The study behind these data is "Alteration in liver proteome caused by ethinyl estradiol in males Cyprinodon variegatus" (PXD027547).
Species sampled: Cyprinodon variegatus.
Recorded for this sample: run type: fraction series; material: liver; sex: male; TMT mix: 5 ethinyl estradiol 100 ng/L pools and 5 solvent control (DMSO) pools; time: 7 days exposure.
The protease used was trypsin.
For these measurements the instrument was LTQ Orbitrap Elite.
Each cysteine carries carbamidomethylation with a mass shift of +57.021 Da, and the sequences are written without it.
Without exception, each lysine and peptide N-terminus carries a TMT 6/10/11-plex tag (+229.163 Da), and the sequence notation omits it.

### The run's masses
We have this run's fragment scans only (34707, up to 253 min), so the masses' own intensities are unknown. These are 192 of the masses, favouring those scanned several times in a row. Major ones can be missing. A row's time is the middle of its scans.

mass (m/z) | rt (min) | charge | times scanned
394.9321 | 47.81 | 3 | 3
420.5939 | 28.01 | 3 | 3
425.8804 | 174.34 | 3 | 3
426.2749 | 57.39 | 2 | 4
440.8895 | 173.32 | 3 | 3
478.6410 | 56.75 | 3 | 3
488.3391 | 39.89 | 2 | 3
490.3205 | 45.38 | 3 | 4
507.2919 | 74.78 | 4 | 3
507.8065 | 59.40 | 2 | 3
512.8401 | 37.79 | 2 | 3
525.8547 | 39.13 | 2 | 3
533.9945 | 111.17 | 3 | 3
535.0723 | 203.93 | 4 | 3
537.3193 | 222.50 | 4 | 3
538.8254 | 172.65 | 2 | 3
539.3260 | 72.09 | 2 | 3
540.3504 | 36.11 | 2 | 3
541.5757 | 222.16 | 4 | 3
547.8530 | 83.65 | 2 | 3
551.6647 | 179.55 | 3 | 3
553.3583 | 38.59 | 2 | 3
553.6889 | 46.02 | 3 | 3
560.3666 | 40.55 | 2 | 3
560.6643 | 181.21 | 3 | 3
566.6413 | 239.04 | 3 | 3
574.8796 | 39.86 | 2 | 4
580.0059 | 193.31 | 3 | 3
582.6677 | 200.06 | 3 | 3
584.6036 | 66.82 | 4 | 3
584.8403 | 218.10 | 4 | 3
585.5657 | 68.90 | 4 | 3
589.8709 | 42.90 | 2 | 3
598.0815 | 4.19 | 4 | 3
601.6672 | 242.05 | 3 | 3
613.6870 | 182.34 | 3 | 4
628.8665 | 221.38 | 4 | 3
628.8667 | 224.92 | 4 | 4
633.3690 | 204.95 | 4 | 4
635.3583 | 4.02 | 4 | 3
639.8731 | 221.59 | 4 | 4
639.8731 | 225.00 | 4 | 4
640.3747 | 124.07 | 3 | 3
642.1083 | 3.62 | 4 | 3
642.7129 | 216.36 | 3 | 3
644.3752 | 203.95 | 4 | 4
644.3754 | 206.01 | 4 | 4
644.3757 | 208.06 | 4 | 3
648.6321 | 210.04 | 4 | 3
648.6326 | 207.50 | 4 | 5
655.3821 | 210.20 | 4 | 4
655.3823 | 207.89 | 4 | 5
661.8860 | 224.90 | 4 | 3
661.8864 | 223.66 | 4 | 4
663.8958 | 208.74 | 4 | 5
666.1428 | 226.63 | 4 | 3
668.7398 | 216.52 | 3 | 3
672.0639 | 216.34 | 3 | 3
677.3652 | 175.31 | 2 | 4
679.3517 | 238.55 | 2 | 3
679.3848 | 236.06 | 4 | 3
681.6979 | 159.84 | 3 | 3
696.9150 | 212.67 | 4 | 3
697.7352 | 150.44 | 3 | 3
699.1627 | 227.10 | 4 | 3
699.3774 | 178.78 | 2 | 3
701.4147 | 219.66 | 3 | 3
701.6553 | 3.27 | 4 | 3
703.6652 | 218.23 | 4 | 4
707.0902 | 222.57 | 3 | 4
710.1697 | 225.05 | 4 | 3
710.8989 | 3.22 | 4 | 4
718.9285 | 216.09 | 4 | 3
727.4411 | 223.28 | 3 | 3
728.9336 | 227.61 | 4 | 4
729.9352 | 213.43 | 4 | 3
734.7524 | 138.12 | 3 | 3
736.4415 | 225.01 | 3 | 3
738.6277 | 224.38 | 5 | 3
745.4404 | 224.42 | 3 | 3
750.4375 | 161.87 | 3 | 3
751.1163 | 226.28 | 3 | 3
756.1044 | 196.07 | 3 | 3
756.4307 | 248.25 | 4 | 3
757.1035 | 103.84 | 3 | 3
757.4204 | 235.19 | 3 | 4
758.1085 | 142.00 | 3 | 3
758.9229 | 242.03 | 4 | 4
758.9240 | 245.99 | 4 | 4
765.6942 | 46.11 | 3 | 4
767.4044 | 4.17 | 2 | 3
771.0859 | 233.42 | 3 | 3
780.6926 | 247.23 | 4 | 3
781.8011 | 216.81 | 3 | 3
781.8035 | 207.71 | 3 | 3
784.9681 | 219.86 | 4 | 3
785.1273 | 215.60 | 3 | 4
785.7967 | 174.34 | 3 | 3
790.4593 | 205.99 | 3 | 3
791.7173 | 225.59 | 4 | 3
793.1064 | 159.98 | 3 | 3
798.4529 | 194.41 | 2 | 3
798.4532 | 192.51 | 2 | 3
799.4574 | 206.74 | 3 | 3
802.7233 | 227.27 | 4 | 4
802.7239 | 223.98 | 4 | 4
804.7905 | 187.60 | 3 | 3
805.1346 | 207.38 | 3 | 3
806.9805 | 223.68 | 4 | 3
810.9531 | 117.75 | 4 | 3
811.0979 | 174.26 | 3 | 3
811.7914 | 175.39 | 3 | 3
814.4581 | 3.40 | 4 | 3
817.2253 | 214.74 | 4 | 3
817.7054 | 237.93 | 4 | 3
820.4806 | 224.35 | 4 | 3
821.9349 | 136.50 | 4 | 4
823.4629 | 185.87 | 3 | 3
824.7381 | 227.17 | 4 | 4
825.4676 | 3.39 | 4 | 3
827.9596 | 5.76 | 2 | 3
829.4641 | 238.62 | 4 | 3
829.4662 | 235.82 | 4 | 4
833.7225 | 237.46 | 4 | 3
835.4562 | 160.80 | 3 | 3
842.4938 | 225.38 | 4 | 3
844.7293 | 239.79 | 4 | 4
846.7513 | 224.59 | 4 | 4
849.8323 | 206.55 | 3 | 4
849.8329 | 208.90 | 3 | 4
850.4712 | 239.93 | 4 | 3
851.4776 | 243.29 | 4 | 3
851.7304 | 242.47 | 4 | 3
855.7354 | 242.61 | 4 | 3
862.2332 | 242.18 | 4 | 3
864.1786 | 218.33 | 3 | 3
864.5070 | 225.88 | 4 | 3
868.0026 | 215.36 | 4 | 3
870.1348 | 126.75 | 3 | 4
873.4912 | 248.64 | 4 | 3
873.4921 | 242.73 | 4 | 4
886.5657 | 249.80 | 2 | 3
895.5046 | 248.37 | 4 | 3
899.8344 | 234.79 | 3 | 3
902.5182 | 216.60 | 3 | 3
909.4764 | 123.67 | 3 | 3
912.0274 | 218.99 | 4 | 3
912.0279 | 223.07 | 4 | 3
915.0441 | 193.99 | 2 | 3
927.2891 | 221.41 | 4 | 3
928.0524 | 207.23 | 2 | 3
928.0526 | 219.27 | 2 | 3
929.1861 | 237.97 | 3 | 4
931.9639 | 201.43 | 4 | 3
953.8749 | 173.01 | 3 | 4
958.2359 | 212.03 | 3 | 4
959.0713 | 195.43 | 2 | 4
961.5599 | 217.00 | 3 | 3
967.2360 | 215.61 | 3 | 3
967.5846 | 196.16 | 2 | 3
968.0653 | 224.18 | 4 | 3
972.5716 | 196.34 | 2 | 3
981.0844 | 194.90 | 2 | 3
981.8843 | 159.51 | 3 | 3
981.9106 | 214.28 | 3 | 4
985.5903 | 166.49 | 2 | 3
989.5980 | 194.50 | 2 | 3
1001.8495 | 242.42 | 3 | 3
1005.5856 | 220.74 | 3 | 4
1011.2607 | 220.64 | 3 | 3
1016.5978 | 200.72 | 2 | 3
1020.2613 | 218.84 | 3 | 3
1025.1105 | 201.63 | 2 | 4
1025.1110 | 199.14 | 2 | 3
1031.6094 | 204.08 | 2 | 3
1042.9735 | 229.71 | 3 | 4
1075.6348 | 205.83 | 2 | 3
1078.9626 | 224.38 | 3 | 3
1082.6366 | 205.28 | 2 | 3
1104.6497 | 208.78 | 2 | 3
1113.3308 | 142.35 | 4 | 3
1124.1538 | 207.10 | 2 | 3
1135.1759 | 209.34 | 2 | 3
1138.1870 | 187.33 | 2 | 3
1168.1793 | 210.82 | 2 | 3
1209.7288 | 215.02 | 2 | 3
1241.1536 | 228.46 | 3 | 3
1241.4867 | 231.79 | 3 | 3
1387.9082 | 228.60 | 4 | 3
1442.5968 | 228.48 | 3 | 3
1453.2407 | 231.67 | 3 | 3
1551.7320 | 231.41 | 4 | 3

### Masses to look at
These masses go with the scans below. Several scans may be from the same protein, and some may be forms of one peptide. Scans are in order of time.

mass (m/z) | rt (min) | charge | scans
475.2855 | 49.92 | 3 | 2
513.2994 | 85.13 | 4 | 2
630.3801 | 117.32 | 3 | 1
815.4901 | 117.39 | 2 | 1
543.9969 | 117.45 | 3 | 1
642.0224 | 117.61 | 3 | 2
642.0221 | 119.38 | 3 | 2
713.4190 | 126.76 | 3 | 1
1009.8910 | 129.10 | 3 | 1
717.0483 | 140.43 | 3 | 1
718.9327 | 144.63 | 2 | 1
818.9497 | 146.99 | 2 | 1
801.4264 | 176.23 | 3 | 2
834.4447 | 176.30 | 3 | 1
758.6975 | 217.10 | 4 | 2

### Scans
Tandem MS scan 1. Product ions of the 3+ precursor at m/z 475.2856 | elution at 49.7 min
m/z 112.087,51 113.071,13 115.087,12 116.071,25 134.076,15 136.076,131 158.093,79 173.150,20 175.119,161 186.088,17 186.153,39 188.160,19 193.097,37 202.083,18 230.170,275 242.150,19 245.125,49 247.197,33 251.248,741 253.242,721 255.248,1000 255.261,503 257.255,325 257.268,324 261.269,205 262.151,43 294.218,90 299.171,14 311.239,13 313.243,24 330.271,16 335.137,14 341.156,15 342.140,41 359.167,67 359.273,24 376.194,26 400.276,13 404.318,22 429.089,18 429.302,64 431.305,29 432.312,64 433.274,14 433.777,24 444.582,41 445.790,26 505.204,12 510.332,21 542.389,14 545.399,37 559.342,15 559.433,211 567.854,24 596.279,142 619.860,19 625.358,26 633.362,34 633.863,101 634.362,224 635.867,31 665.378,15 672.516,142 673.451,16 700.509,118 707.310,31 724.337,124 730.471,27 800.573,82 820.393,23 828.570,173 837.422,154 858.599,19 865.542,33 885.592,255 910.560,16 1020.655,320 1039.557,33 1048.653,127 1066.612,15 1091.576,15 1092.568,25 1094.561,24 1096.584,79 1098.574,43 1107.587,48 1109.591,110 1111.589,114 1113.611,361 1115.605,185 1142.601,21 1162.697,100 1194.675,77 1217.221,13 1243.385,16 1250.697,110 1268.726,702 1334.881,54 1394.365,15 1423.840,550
Peptide: KLQGYNSR - very strong
Identified fragments:
* 1423.840 = precursor
* 1020.655 = a5
* 230.170 = cleaved tag
* 885.592 = b4
* 559.433 = a1
* 828.570 = b3
* 175.119 = y1
* 837.422 = y7
* 596.279 = y5
* 672.516 = a2
* 136.076 = immonium Y
* 1048.653 = b5
* 724.337 = y6
* 700.509 = b2
* 1162.697 = b6
* 294.218 = b1²⁺
* 800.573 = a3
* 158.093 = y1-NH3
* 359.167 = y3-NH3
* 112.087 = immonium R-NH3
* 245.125 = y2-NH3
* 262.151 = y2
* 707.310 = y6-NH3
* 376.194 = y3
* 820.393 = y7-NH3
* 299.171 = internal LQG
* 335.137 = internal GYN

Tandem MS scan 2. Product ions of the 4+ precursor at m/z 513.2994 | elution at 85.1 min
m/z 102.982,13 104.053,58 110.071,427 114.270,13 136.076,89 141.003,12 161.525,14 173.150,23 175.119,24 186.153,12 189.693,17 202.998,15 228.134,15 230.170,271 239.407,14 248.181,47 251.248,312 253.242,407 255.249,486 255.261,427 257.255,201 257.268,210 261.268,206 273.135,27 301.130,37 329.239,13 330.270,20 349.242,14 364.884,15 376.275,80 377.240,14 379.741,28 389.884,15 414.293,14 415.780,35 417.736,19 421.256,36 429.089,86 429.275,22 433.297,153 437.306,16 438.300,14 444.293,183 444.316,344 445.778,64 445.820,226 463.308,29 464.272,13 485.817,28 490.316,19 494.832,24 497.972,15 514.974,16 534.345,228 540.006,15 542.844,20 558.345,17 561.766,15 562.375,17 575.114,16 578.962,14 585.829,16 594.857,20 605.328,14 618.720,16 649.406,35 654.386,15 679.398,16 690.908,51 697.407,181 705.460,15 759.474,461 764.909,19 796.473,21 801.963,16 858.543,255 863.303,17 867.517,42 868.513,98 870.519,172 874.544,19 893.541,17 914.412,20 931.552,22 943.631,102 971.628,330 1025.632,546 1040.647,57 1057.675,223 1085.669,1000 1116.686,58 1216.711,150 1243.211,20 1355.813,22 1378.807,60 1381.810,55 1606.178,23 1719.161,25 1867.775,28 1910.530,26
Peptide: KGDVLNMHYTGK - very strong
Identified fragments:
* 1085.669 = b6
* 759.474 = b3
* 110.071 = immonium H
* 971.628 = b5
* 230.170 = cleaved tag
* 858.543 = b4
* 534.345 = y3
* 1057.675 = a6
* 697.407 = y4
* 433.297 = y2
* 1216.711 = b7
* 943.631 = a5
* 136.076 = immonium Y
* 376.275 = y1
* 104.053 = immonium M
* 417.736 = y5²⁺
* 679.398 = y4-H2O

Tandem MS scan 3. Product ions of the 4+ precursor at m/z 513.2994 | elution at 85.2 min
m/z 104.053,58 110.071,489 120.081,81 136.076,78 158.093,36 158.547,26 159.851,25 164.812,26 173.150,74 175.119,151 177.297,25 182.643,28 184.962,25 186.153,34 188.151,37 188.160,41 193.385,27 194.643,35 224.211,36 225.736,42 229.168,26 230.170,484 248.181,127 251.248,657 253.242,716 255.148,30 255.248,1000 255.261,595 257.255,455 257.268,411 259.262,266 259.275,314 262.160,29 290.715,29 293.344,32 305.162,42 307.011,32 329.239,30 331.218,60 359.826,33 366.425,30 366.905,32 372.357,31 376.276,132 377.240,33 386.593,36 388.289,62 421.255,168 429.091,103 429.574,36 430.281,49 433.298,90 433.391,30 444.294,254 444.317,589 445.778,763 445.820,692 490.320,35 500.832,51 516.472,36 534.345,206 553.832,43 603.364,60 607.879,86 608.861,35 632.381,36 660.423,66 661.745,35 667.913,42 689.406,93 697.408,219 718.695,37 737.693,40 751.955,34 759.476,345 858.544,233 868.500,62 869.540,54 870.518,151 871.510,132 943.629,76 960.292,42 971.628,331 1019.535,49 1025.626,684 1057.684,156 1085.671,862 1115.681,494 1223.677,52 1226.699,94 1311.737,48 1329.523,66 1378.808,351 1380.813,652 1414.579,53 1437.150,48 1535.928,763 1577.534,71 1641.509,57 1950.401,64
The same precursor as scan 2 and at about the same time. Shared peaks include scan 2's b3, b4, b5, b6, y1, y2, y3 and y4.
Peptide: KGDVLNMHYTGK - very strong
Identified fragments:
* 1085.671 = b6
* 110.071 = immonium H
* 230.170 = cleaved tag
* 759.476 = b3
* 971.628 = b5
* 858.544 = b4
* 697.408 = y4
* 534.345 = y3
* 376.276 = y1
* 433.298 = y2
* 136.076 = immonium Y
* 943.629 = a5
* 104.053 = immonium M
* 608.861 = b7²⁺

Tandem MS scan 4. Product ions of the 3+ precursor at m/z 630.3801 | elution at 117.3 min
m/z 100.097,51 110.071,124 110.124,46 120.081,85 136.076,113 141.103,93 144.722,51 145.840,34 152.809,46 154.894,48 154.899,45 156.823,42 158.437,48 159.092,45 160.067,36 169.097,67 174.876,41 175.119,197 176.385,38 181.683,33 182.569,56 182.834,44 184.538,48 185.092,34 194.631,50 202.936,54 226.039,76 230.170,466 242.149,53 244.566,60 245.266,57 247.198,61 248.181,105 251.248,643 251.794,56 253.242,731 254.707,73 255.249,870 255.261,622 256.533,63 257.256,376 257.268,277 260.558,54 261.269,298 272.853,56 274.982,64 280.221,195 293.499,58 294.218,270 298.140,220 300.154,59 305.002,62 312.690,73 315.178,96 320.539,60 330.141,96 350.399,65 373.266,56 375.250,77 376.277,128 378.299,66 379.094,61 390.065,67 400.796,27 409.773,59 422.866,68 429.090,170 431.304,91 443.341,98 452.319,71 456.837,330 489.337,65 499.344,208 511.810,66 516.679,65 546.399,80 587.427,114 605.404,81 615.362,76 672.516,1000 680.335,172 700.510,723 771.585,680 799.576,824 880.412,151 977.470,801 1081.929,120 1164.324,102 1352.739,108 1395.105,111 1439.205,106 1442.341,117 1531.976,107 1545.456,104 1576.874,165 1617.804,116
Peptide: KLVIPAELGYGDR - very strong
Identified fragments:
* 672.516 = a2
* 799.576 = b3
* 977.470 = y9
* 700.510 = b2
* 771.585 = a3
* 230.170 = cleaved tag
* 456.837 = b4²⁺
* 294.218 = b1²⁺
* 298.140 = internal PAE
* 175.119 = y1
* 680.335 = y6
* 880.412 = y8
* 587.427 = b1
* 136.076 = immonium Y
* 330.141 = y3-NH3
* 605.404 = b7²⁺
* 300.154 = internal ELG

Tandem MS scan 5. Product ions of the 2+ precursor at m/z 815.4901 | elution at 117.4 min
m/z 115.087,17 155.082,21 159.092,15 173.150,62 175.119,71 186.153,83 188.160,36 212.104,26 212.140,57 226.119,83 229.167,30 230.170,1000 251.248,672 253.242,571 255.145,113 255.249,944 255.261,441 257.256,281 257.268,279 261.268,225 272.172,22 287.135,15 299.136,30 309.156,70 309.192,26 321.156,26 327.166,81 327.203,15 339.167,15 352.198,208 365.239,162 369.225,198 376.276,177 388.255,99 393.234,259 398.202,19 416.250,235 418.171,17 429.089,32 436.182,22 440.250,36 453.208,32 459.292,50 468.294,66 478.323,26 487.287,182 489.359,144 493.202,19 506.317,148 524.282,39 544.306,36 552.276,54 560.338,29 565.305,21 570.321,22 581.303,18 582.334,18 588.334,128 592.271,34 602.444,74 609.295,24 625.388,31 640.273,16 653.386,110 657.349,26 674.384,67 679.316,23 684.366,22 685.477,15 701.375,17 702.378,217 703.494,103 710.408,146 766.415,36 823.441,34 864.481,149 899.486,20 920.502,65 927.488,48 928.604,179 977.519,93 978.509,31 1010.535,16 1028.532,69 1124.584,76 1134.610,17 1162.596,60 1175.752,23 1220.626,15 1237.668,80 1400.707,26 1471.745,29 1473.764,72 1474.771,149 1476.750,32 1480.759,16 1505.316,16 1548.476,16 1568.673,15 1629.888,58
Peptide: WATNPQTIIK - very strong
Identified fragments:
* 230.170 = cleaved tag
* 416.250 = b1
* 702.378 = b4
* 487.287 = b2
* 928.604 = y6
* 376.276 = y1
* 489.359 = y2
* 588.334 = b3
* 703.494 = y4
* 388.255 = a1
* 1237.668 = b9-NH3
* 1124.584 = b8-NH3
* 602.444 = y3
* 1028.532 = b7
* 674.384 = a4
* 459.292 = a2
* 927.488 = b6
* 560.338 = a3
* 684.366 = b4-H2O
* 570.321 = b3-H2O
* 1010.535 = b7-H2O
* 159.092 = immonium W
* 685.477 = y4-H2O
Apparently also in the isolation window: YLFGPGPSNVPPR/2 at m/z 815.45, with y1 175.119, y2 272.172, y3 369.225, y4 468.294, b2 506.317, y5 582.334, b3 653.386, b4 710.408, y8 823.441, b6 864.481, y10 977.519

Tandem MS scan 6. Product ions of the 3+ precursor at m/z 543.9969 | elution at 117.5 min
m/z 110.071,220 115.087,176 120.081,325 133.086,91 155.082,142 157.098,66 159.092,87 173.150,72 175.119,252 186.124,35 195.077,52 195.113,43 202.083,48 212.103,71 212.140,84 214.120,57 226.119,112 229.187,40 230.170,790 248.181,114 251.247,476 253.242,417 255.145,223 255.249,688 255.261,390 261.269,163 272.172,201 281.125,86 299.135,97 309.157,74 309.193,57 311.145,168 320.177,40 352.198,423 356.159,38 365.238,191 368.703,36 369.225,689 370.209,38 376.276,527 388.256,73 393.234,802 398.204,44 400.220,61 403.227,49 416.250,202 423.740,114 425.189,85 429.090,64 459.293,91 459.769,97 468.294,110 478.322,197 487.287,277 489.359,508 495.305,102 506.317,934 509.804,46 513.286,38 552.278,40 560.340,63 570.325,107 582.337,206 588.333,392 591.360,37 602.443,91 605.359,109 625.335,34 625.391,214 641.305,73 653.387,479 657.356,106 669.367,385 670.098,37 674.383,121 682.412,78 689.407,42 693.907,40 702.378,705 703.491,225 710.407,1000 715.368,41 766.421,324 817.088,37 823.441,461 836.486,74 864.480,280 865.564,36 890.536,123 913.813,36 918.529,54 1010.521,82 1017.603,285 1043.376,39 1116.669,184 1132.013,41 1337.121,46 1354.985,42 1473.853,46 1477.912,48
The same neutral mass as scan 5, at another charge and at about the same time. Recurring here: scan 5's b1, b2, b3, b4, y1, y2, y3 and y4.
Peptide: WATNPQTIIK - very strong
Identified fragments:
* 230.170 = cleaved tag
* 702.378 = b4
* 376.276 = y1
* 489.359 = y2
* 588.333 = b3
* 487.287 = b2
* 703.491 = y4
* 416.250 = b1
* 674.383 = a4
* 570.325 = b3-H2O
* 459.293 = a2
* 602.443 = y3
* 159.092 = immonium W
* 1010.521 = b7-H2O
* 388.256 = a1
* 560.340 = a3
Apparently also in the isolation window: YLFGPGPSNVPPR/3 at m/z 543.97, with y1 175.119, y2 272.172, y3 369.225, y4 468.294, b2 506.317, y5 582.337, b3 653.387, y6 669.367, b4 710.407, y7 766.421, y8 823.441, b6 864.480

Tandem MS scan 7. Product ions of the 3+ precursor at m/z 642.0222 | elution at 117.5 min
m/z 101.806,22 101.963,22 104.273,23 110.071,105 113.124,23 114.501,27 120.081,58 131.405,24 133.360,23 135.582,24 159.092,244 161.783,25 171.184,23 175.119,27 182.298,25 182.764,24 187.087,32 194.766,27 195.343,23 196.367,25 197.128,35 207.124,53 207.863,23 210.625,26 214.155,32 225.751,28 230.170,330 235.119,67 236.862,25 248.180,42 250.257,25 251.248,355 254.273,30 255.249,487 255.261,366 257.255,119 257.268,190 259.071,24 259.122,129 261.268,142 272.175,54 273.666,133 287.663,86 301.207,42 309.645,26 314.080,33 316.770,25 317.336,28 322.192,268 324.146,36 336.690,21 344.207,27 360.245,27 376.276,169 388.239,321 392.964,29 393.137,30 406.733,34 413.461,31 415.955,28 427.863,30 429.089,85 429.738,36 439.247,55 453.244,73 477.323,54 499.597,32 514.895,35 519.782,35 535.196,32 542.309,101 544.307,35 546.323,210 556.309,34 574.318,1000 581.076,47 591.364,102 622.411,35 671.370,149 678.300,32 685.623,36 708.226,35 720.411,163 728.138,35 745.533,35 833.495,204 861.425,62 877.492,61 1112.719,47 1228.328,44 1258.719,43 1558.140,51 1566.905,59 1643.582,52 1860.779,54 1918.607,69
Peptide: ASWPPHWLENTK - very strong
Identified fragments:
* 574.318 = b3
* 230.170 = cleaved tag
* 388.239 = b2
* 159.092 = immonium W
* 546.323 = a3
* 833.495 = y5
* 376.276 = y1
* 720.411 = y4
* 671.370 = b4
* 110.071 = immonium H
* 591.364 = y3
* 453.244 = b6²⁺
* 477.323 = y2
* 301.207 = b1
* 556.309 = b3-H2O
* 360.245 = a2

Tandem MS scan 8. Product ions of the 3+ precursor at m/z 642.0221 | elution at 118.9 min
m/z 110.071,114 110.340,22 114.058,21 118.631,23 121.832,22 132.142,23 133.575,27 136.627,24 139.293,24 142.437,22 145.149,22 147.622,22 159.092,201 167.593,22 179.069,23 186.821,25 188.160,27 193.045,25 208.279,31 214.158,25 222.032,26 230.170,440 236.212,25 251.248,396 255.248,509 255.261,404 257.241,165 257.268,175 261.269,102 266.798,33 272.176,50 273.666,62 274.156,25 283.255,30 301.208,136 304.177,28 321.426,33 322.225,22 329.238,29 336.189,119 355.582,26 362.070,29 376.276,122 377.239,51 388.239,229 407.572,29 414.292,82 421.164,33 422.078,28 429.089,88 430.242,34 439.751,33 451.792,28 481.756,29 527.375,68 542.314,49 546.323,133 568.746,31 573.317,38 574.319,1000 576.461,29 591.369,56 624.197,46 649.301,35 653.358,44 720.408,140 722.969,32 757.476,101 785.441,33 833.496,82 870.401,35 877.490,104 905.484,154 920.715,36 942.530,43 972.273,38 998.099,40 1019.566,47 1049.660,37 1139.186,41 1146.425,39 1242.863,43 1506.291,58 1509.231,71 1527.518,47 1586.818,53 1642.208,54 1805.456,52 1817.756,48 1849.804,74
Same precursor as scan 7. Recurring here: scan 7's b1, b2, b3, y1, y3, y4 and y5.
Peptide: ASWPPHWLENTK - very strong
Identified fragments:
* 574.319 = b3
* 230.170 = cleaved tag
* 388.239 = b2
* 159.092 = immonium W
* 905.484 = b6
* 720.408 = y4
* 301.208 = b1
* 546.323 = a3
* 376.276 = y1
* 110.071 = immonium H
* 877.490 = a6
* 833.496 = y5
* 591.369 = y3
* 1019.566 = y6
* 653.358 = b4-H2O

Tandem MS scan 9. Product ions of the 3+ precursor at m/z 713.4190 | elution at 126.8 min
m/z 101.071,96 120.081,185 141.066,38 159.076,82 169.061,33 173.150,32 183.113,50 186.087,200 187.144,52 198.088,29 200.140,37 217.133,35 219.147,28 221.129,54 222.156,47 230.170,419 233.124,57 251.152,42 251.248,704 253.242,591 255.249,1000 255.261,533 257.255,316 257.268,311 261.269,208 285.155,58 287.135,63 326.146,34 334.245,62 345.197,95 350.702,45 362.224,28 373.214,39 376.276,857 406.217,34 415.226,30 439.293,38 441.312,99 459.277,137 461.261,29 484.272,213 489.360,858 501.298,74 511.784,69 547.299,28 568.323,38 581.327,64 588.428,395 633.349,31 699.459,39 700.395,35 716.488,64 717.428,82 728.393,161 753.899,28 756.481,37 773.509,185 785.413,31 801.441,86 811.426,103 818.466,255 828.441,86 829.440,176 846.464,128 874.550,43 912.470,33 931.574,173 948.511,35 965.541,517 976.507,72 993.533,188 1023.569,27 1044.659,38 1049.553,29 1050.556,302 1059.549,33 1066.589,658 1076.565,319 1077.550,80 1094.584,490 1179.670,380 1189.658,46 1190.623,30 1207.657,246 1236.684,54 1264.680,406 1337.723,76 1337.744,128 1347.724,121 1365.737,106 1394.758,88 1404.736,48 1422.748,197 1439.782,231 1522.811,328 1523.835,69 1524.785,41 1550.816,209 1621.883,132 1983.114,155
Peptide: DRPFTFTLGTGQVIK - very strong
Identified fragments:
* 489.360 = y2
* 376.276 = y1
* 1066.589 = a7
* 965.541 = a6
* 1094.584 = b7
* 230.170 = cleaved tag
* 1264.680 = b9
* 588.428 = y3
* 1179.670 = a8
* 1522.811 = a12
* 1076.565 = b7-H2O
* 818.466 = a5
* 1207.657 = b8
* 484.272 = b2-NH3
* 1550.816 = b12
* 186.087 = internal GQ
* 1422.748 = b11
* 993.533 = b6
* 773.509 = y5
* 120.081 = immonium F
* 829.440 = b5-NH3
* 931.574 = y7
* 728.393 = b4-NH3
* 1337.744 = a10
* 846.464 = b5
* 1347.724 = b10-H2O
* 1365.737 = b10
* 101.071 = immonium Q
* 345.197 = b1
* 1394.758 = a11
* 159.076 = internal GT
* 1077.550 = b7-NH3
* 501.298 = b2
* 976.507 = b6-NH3
* 581.327 = b3-NH3
* 716.488 = y4
* 287.135 = internal TGQ
* 285.155 = internal GQV
* 1404.736 = b11-H2O
* 1189.658 = b8-H2O
* 874.550 = y6
* 251.152 = b2²⁺
* 699.459 = y4-NH3
* 373.214 = b4²⁺
* 1044.659 = y8
* 141.066 = internal GT-H2O
* 756.481 = y5-NH3
* 415.226 = b5-NH3²⁺

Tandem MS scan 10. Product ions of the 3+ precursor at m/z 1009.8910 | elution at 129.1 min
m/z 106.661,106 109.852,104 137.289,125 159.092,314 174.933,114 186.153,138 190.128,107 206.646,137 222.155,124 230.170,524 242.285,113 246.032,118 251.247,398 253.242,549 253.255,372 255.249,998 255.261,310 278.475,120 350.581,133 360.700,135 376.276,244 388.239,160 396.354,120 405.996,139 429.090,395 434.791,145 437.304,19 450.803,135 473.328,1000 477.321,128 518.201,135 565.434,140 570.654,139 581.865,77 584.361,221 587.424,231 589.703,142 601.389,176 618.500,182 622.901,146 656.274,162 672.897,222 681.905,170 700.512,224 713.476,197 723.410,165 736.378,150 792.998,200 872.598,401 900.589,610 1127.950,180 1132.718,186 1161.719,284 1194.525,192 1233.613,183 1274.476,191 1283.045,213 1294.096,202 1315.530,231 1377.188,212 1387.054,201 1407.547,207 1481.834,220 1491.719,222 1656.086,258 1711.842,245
Peptide: KLAEPYTTWCQGTYGVIQPK - strong
Identified fragments:
* 473.328 = y2
* 900.589 = b4
* 230.170 = cleaved tag
* 872.598 = a4
* 159.092 = immonium W
* 376.276 = y1
* 587.424 = b1
* 700.512 = b2
* 672.897 = b8-H2O²⁺
* 584.361 = y3-NH3
* 601.389 = y3
* 681.905 = b8²⁺
* 450.803 = b4²⁺

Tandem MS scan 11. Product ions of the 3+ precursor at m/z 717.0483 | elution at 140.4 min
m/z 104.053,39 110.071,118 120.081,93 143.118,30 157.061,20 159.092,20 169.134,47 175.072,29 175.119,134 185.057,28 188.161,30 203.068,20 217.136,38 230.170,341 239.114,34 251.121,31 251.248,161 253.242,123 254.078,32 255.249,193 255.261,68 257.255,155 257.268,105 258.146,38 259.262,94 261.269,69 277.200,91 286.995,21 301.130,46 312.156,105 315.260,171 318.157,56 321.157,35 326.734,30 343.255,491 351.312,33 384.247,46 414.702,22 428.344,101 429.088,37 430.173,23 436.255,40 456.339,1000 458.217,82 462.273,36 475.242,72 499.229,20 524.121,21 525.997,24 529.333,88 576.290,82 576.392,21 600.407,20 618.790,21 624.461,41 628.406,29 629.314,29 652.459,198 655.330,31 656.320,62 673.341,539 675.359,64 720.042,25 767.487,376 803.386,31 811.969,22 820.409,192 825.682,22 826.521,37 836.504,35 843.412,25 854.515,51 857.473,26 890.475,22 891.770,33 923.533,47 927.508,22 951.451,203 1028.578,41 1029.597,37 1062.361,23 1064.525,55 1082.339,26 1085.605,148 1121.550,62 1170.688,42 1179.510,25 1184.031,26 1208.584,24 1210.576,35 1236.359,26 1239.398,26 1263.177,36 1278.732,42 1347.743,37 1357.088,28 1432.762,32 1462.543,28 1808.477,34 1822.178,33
Peptide: LLPVDSSSGLMFPTHYR - very strong
Identified fragments:
* 456.339 = b2
* 673.341 = y5
* 343.255 = b1
* 767.487 = b5
* 230.170 = cleaved tag
* 951.451 = y7
* 652.459 = b4
* 820.409 = y6
* 315.260 = a1
* 1085.605 = b9
* 175.119 = y1
* 110.071 = immonium H
* 312.156 = internal PVD
* 428.344 = a2
* 120.081 = immonium F
* 458.217 = y3-NH3
* 576.290 = y4
* 475.242 = y3
* 656.320 = y5-NH3
* 1121.550 = y9
* 1064.525 = y8
* 854.515 = b6
* 923.533 = b7-H2O
* 301.130 = internal HY
* 1028.578 = b8
* 624.461 = a4
* 104.053 = immonium M
* 258.146 = internal SGL
* 826.521 = a6
* 836.504 = b6-H2O
* 321.157 = y2-NH3
* 239.114 = internal TH
* 655.330 = y5-H2O
* 803.386 = y6-NH3
* 175.072 = internal SS
* 185.057 = internal DS-H2O
* 1208.584 = y10
* 499.229 = internal PTHY
* 203.068 = internal DS
* 157.061 = internal SS-H2O

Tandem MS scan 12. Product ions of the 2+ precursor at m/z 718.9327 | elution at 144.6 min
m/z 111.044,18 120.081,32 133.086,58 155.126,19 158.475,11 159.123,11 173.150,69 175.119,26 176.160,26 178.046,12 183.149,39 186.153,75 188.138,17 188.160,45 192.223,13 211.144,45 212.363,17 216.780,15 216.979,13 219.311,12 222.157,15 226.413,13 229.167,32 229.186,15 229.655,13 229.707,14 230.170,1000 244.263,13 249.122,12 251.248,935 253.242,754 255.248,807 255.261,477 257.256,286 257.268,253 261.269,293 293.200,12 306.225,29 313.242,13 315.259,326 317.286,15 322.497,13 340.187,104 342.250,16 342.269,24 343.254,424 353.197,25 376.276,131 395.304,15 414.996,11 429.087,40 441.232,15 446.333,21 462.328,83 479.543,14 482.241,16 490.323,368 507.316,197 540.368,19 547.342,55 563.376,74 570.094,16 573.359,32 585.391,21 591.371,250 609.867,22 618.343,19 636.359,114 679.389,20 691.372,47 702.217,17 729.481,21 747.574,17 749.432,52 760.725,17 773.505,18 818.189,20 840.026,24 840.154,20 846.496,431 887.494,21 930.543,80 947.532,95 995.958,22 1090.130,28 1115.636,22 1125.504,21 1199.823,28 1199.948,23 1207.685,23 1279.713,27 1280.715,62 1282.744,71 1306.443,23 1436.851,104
Peptide: LFTPLEMK - strong
Identified fragments:
* 230.170 = cleaved tag
* 846.496 = y5
* 343.254 = b1
* 490.323 = b2
* 315.259 = a1
* 591.371 = b3
* 507.316 = y2
* 376.276 = y1
* 636.359 = y3
* 340.187 = internal PLE
* 1436.851 = precursor
* 462.328 = a2
* 930.543 = b6
* 563.376 = a3
* 573.359 = b3-H2O
* 120.081 = immonium F
* 618.343 = y3-H2O
* 441.232 = internal TPLE

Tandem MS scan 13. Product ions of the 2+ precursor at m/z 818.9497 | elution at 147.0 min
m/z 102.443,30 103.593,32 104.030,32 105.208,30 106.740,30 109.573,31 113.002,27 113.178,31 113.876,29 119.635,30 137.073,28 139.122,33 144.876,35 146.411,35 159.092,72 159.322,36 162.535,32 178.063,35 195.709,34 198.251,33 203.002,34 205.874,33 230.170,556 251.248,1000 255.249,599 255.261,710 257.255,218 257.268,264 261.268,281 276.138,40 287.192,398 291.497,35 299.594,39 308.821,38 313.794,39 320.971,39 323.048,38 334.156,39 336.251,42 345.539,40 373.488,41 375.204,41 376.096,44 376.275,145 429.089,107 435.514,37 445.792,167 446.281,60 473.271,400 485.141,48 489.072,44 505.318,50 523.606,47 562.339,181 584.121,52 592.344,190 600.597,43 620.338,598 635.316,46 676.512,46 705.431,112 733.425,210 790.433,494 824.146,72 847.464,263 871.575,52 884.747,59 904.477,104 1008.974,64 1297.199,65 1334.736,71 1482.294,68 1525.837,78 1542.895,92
Peptide: GWFINPMGEK - very strong
Identified fragments:
* 620.338 = b3
* 230.170 = cleaved tag
* 790.433 = y5
* 473.271 = b2
* 287.192 = b1
* 847.464 = b5
* 733.425 = b4
* 592.344 = a3
* 562.339 = y3
* 376.275 = y1
* 705.431 = a4
* 904.477 = y6
* 159.092 = immonium W
* 505.318 = y2
* 375.204 = internal FIN

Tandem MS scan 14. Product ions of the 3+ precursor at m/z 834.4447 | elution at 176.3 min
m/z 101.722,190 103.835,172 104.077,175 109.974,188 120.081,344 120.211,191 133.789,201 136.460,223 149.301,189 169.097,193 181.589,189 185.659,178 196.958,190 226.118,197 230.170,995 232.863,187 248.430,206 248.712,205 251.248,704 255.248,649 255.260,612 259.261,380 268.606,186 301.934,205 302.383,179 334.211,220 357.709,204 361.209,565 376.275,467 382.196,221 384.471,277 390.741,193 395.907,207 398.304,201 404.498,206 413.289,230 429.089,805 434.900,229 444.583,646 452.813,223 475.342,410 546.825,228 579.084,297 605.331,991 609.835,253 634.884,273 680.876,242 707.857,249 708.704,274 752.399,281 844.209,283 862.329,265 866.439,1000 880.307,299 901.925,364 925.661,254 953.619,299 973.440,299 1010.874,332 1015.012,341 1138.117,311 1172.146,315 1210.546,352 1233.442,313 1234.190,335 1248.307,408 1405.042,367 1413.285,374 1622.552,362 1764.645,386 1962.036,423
Peptide: MPFFNPAGTQTLTEFDVK - strong
Identified fragments:
* 866.439 = b5
* 230.170 = cleaved tag
* 605.331 = b3
* 361.209 = b1
* 376.275 = y1
* 475.342 = y2
* 120.081 = immonium F
* 752.399 = b4

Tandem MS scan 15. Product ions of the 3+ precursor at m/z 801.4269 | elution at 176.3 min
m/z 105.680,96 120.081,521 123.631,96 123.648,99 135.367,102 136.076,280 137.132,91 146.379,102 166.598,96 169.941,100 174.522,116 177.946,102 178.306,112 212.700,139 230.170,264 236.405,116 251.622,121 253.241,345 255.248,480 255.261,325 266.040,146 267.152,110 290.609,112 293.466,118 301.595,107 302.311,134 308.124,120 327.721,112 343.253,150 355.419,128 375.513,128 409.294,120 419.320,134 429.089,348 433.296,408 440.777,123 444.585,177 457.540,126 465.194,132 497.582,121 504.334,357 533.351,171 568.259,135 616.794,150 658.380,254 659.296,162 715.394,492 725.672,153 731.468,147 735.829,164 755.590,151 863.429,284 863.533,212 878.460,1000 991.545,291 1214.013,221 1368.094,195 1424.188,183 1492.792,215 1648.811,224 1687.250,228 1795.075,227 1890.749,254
Peptide: LWEGYLFNMGSGSNLAGK - strong
Identified fragments:
* 878.460 = b5
* 120.081 = immonium F
* 715.394 = b4
* 433.296 = y2
* 504.334 = y3
* 991.545 = b6
* 136.076 = immonium Y
* 230.170 = cleaved tag
* 658.380 = b3
* 343.253 = b1
* 731.468 = y5

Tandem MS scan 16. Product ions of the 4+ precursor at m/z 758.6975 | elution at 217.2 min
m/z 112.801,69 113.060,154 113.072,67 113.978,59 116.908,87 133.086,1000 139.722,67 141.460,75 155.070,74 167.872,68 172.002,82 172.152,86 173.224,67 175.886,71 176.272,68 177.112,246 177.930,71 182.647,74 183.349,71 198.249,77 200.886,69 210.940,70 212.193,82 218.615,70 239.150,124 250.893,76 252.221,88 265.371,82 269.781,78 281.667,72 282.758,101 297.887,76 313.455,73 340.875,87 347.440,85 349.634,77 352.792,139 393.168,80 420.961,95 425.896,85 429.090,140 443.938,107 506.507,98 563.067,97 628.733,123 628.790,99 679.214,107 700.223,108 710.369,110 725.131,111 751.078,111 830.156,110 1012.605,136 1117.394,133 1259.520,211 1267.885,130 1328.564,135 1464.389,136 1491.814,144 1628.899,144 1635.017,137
Peptide: no peptide assigned

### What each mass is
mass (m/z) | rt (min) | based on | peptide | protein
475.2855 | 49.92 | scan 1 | KLQGYNSR | Glutathione S-transferase rho (A0A3Q2D2X7)
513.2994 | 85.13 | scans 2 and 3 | KGDVLNMHYTGK | peptidylprolyl isomerase (A0A3Q2CXS1)
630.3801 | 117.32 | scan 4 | KLVIPAELGYGDR | peptidylprolyl isomerase (A0A3Q2CXS1)
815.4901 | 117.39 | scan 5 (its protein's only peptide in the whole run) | WATNPQTIIK | Synaptophysin-like protein 1 (A0A3Q2E4W1) (rests on one peptide)
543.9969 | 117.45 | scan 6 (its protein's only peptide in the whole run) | WATNPQTIIK | Synaptophysin-like protein 1 (A0A3Q2E4W1) (rests on one peptide)
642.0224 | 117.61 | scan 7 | ASWPPHWLENTK | Glutathione S-transferase rho (A0A3Q2D2X7)
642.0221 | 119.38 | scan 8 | ASWPPHWLENTK | Glutathione S-transferase rho (A0A3Q2D2X7)
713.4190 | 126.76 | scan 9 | DRPFTFTLGTGQVIK | peptidylprolyl isomerase (A0A3Q2CXS1)
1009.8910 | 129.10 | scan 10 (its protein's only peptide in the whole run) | KLAEPYTTWCQGTYGVIQPK | MICOS complex subunit (A0A3Q2E0I7) (rests on one peptide)
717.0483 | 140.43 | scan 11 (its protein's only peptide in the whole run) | LLPVDSSSGLMFPTHYR | Zona pellucida sperm-binding protein 4 (A0A3Q2CVQ4) (rests on one peptide)
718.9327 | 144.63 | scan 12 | LFTPLEMK | Anion exchange protein (A0A3Q2D550)
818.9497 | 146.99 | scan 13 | GWFINPMGEK | Anion exchange protein (A0A3Q2D550)
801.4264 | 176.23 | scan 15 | LWEGYLFNMGSGSNLAGK | Glutathione S-transferase rho (A0A3Q2D2X7)
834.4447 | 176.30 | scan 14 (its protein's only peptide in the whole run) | MPFFNPAGTQTLTEFDVK | Nuclear pore complex protein Nup85 (A0A3Q2FF12) (rests on one peptide)
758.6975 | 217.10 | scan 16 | no label | -

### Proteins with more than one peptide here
- Scans 1, 7, 8 and 15: 3 peptides of Glutathione S-transferase rho (A0A3Q2D2X7). These scans cover residues 27-34, 146-163 and 207-218 of its 226 residues.
- Scans 2, 3, 4 and 9: 3 peptides of peptidylprolyl isomerase (A0A3Q2CXS1). These scans cover residues 45-56, 70-84 and 100-112 of its 135 residues.
- Scans 12 and 13: 2 peptides of Anion exchange protein (A0A3Q2D550). These scans cover residues 597-606 and 823-830 of its 851 residues.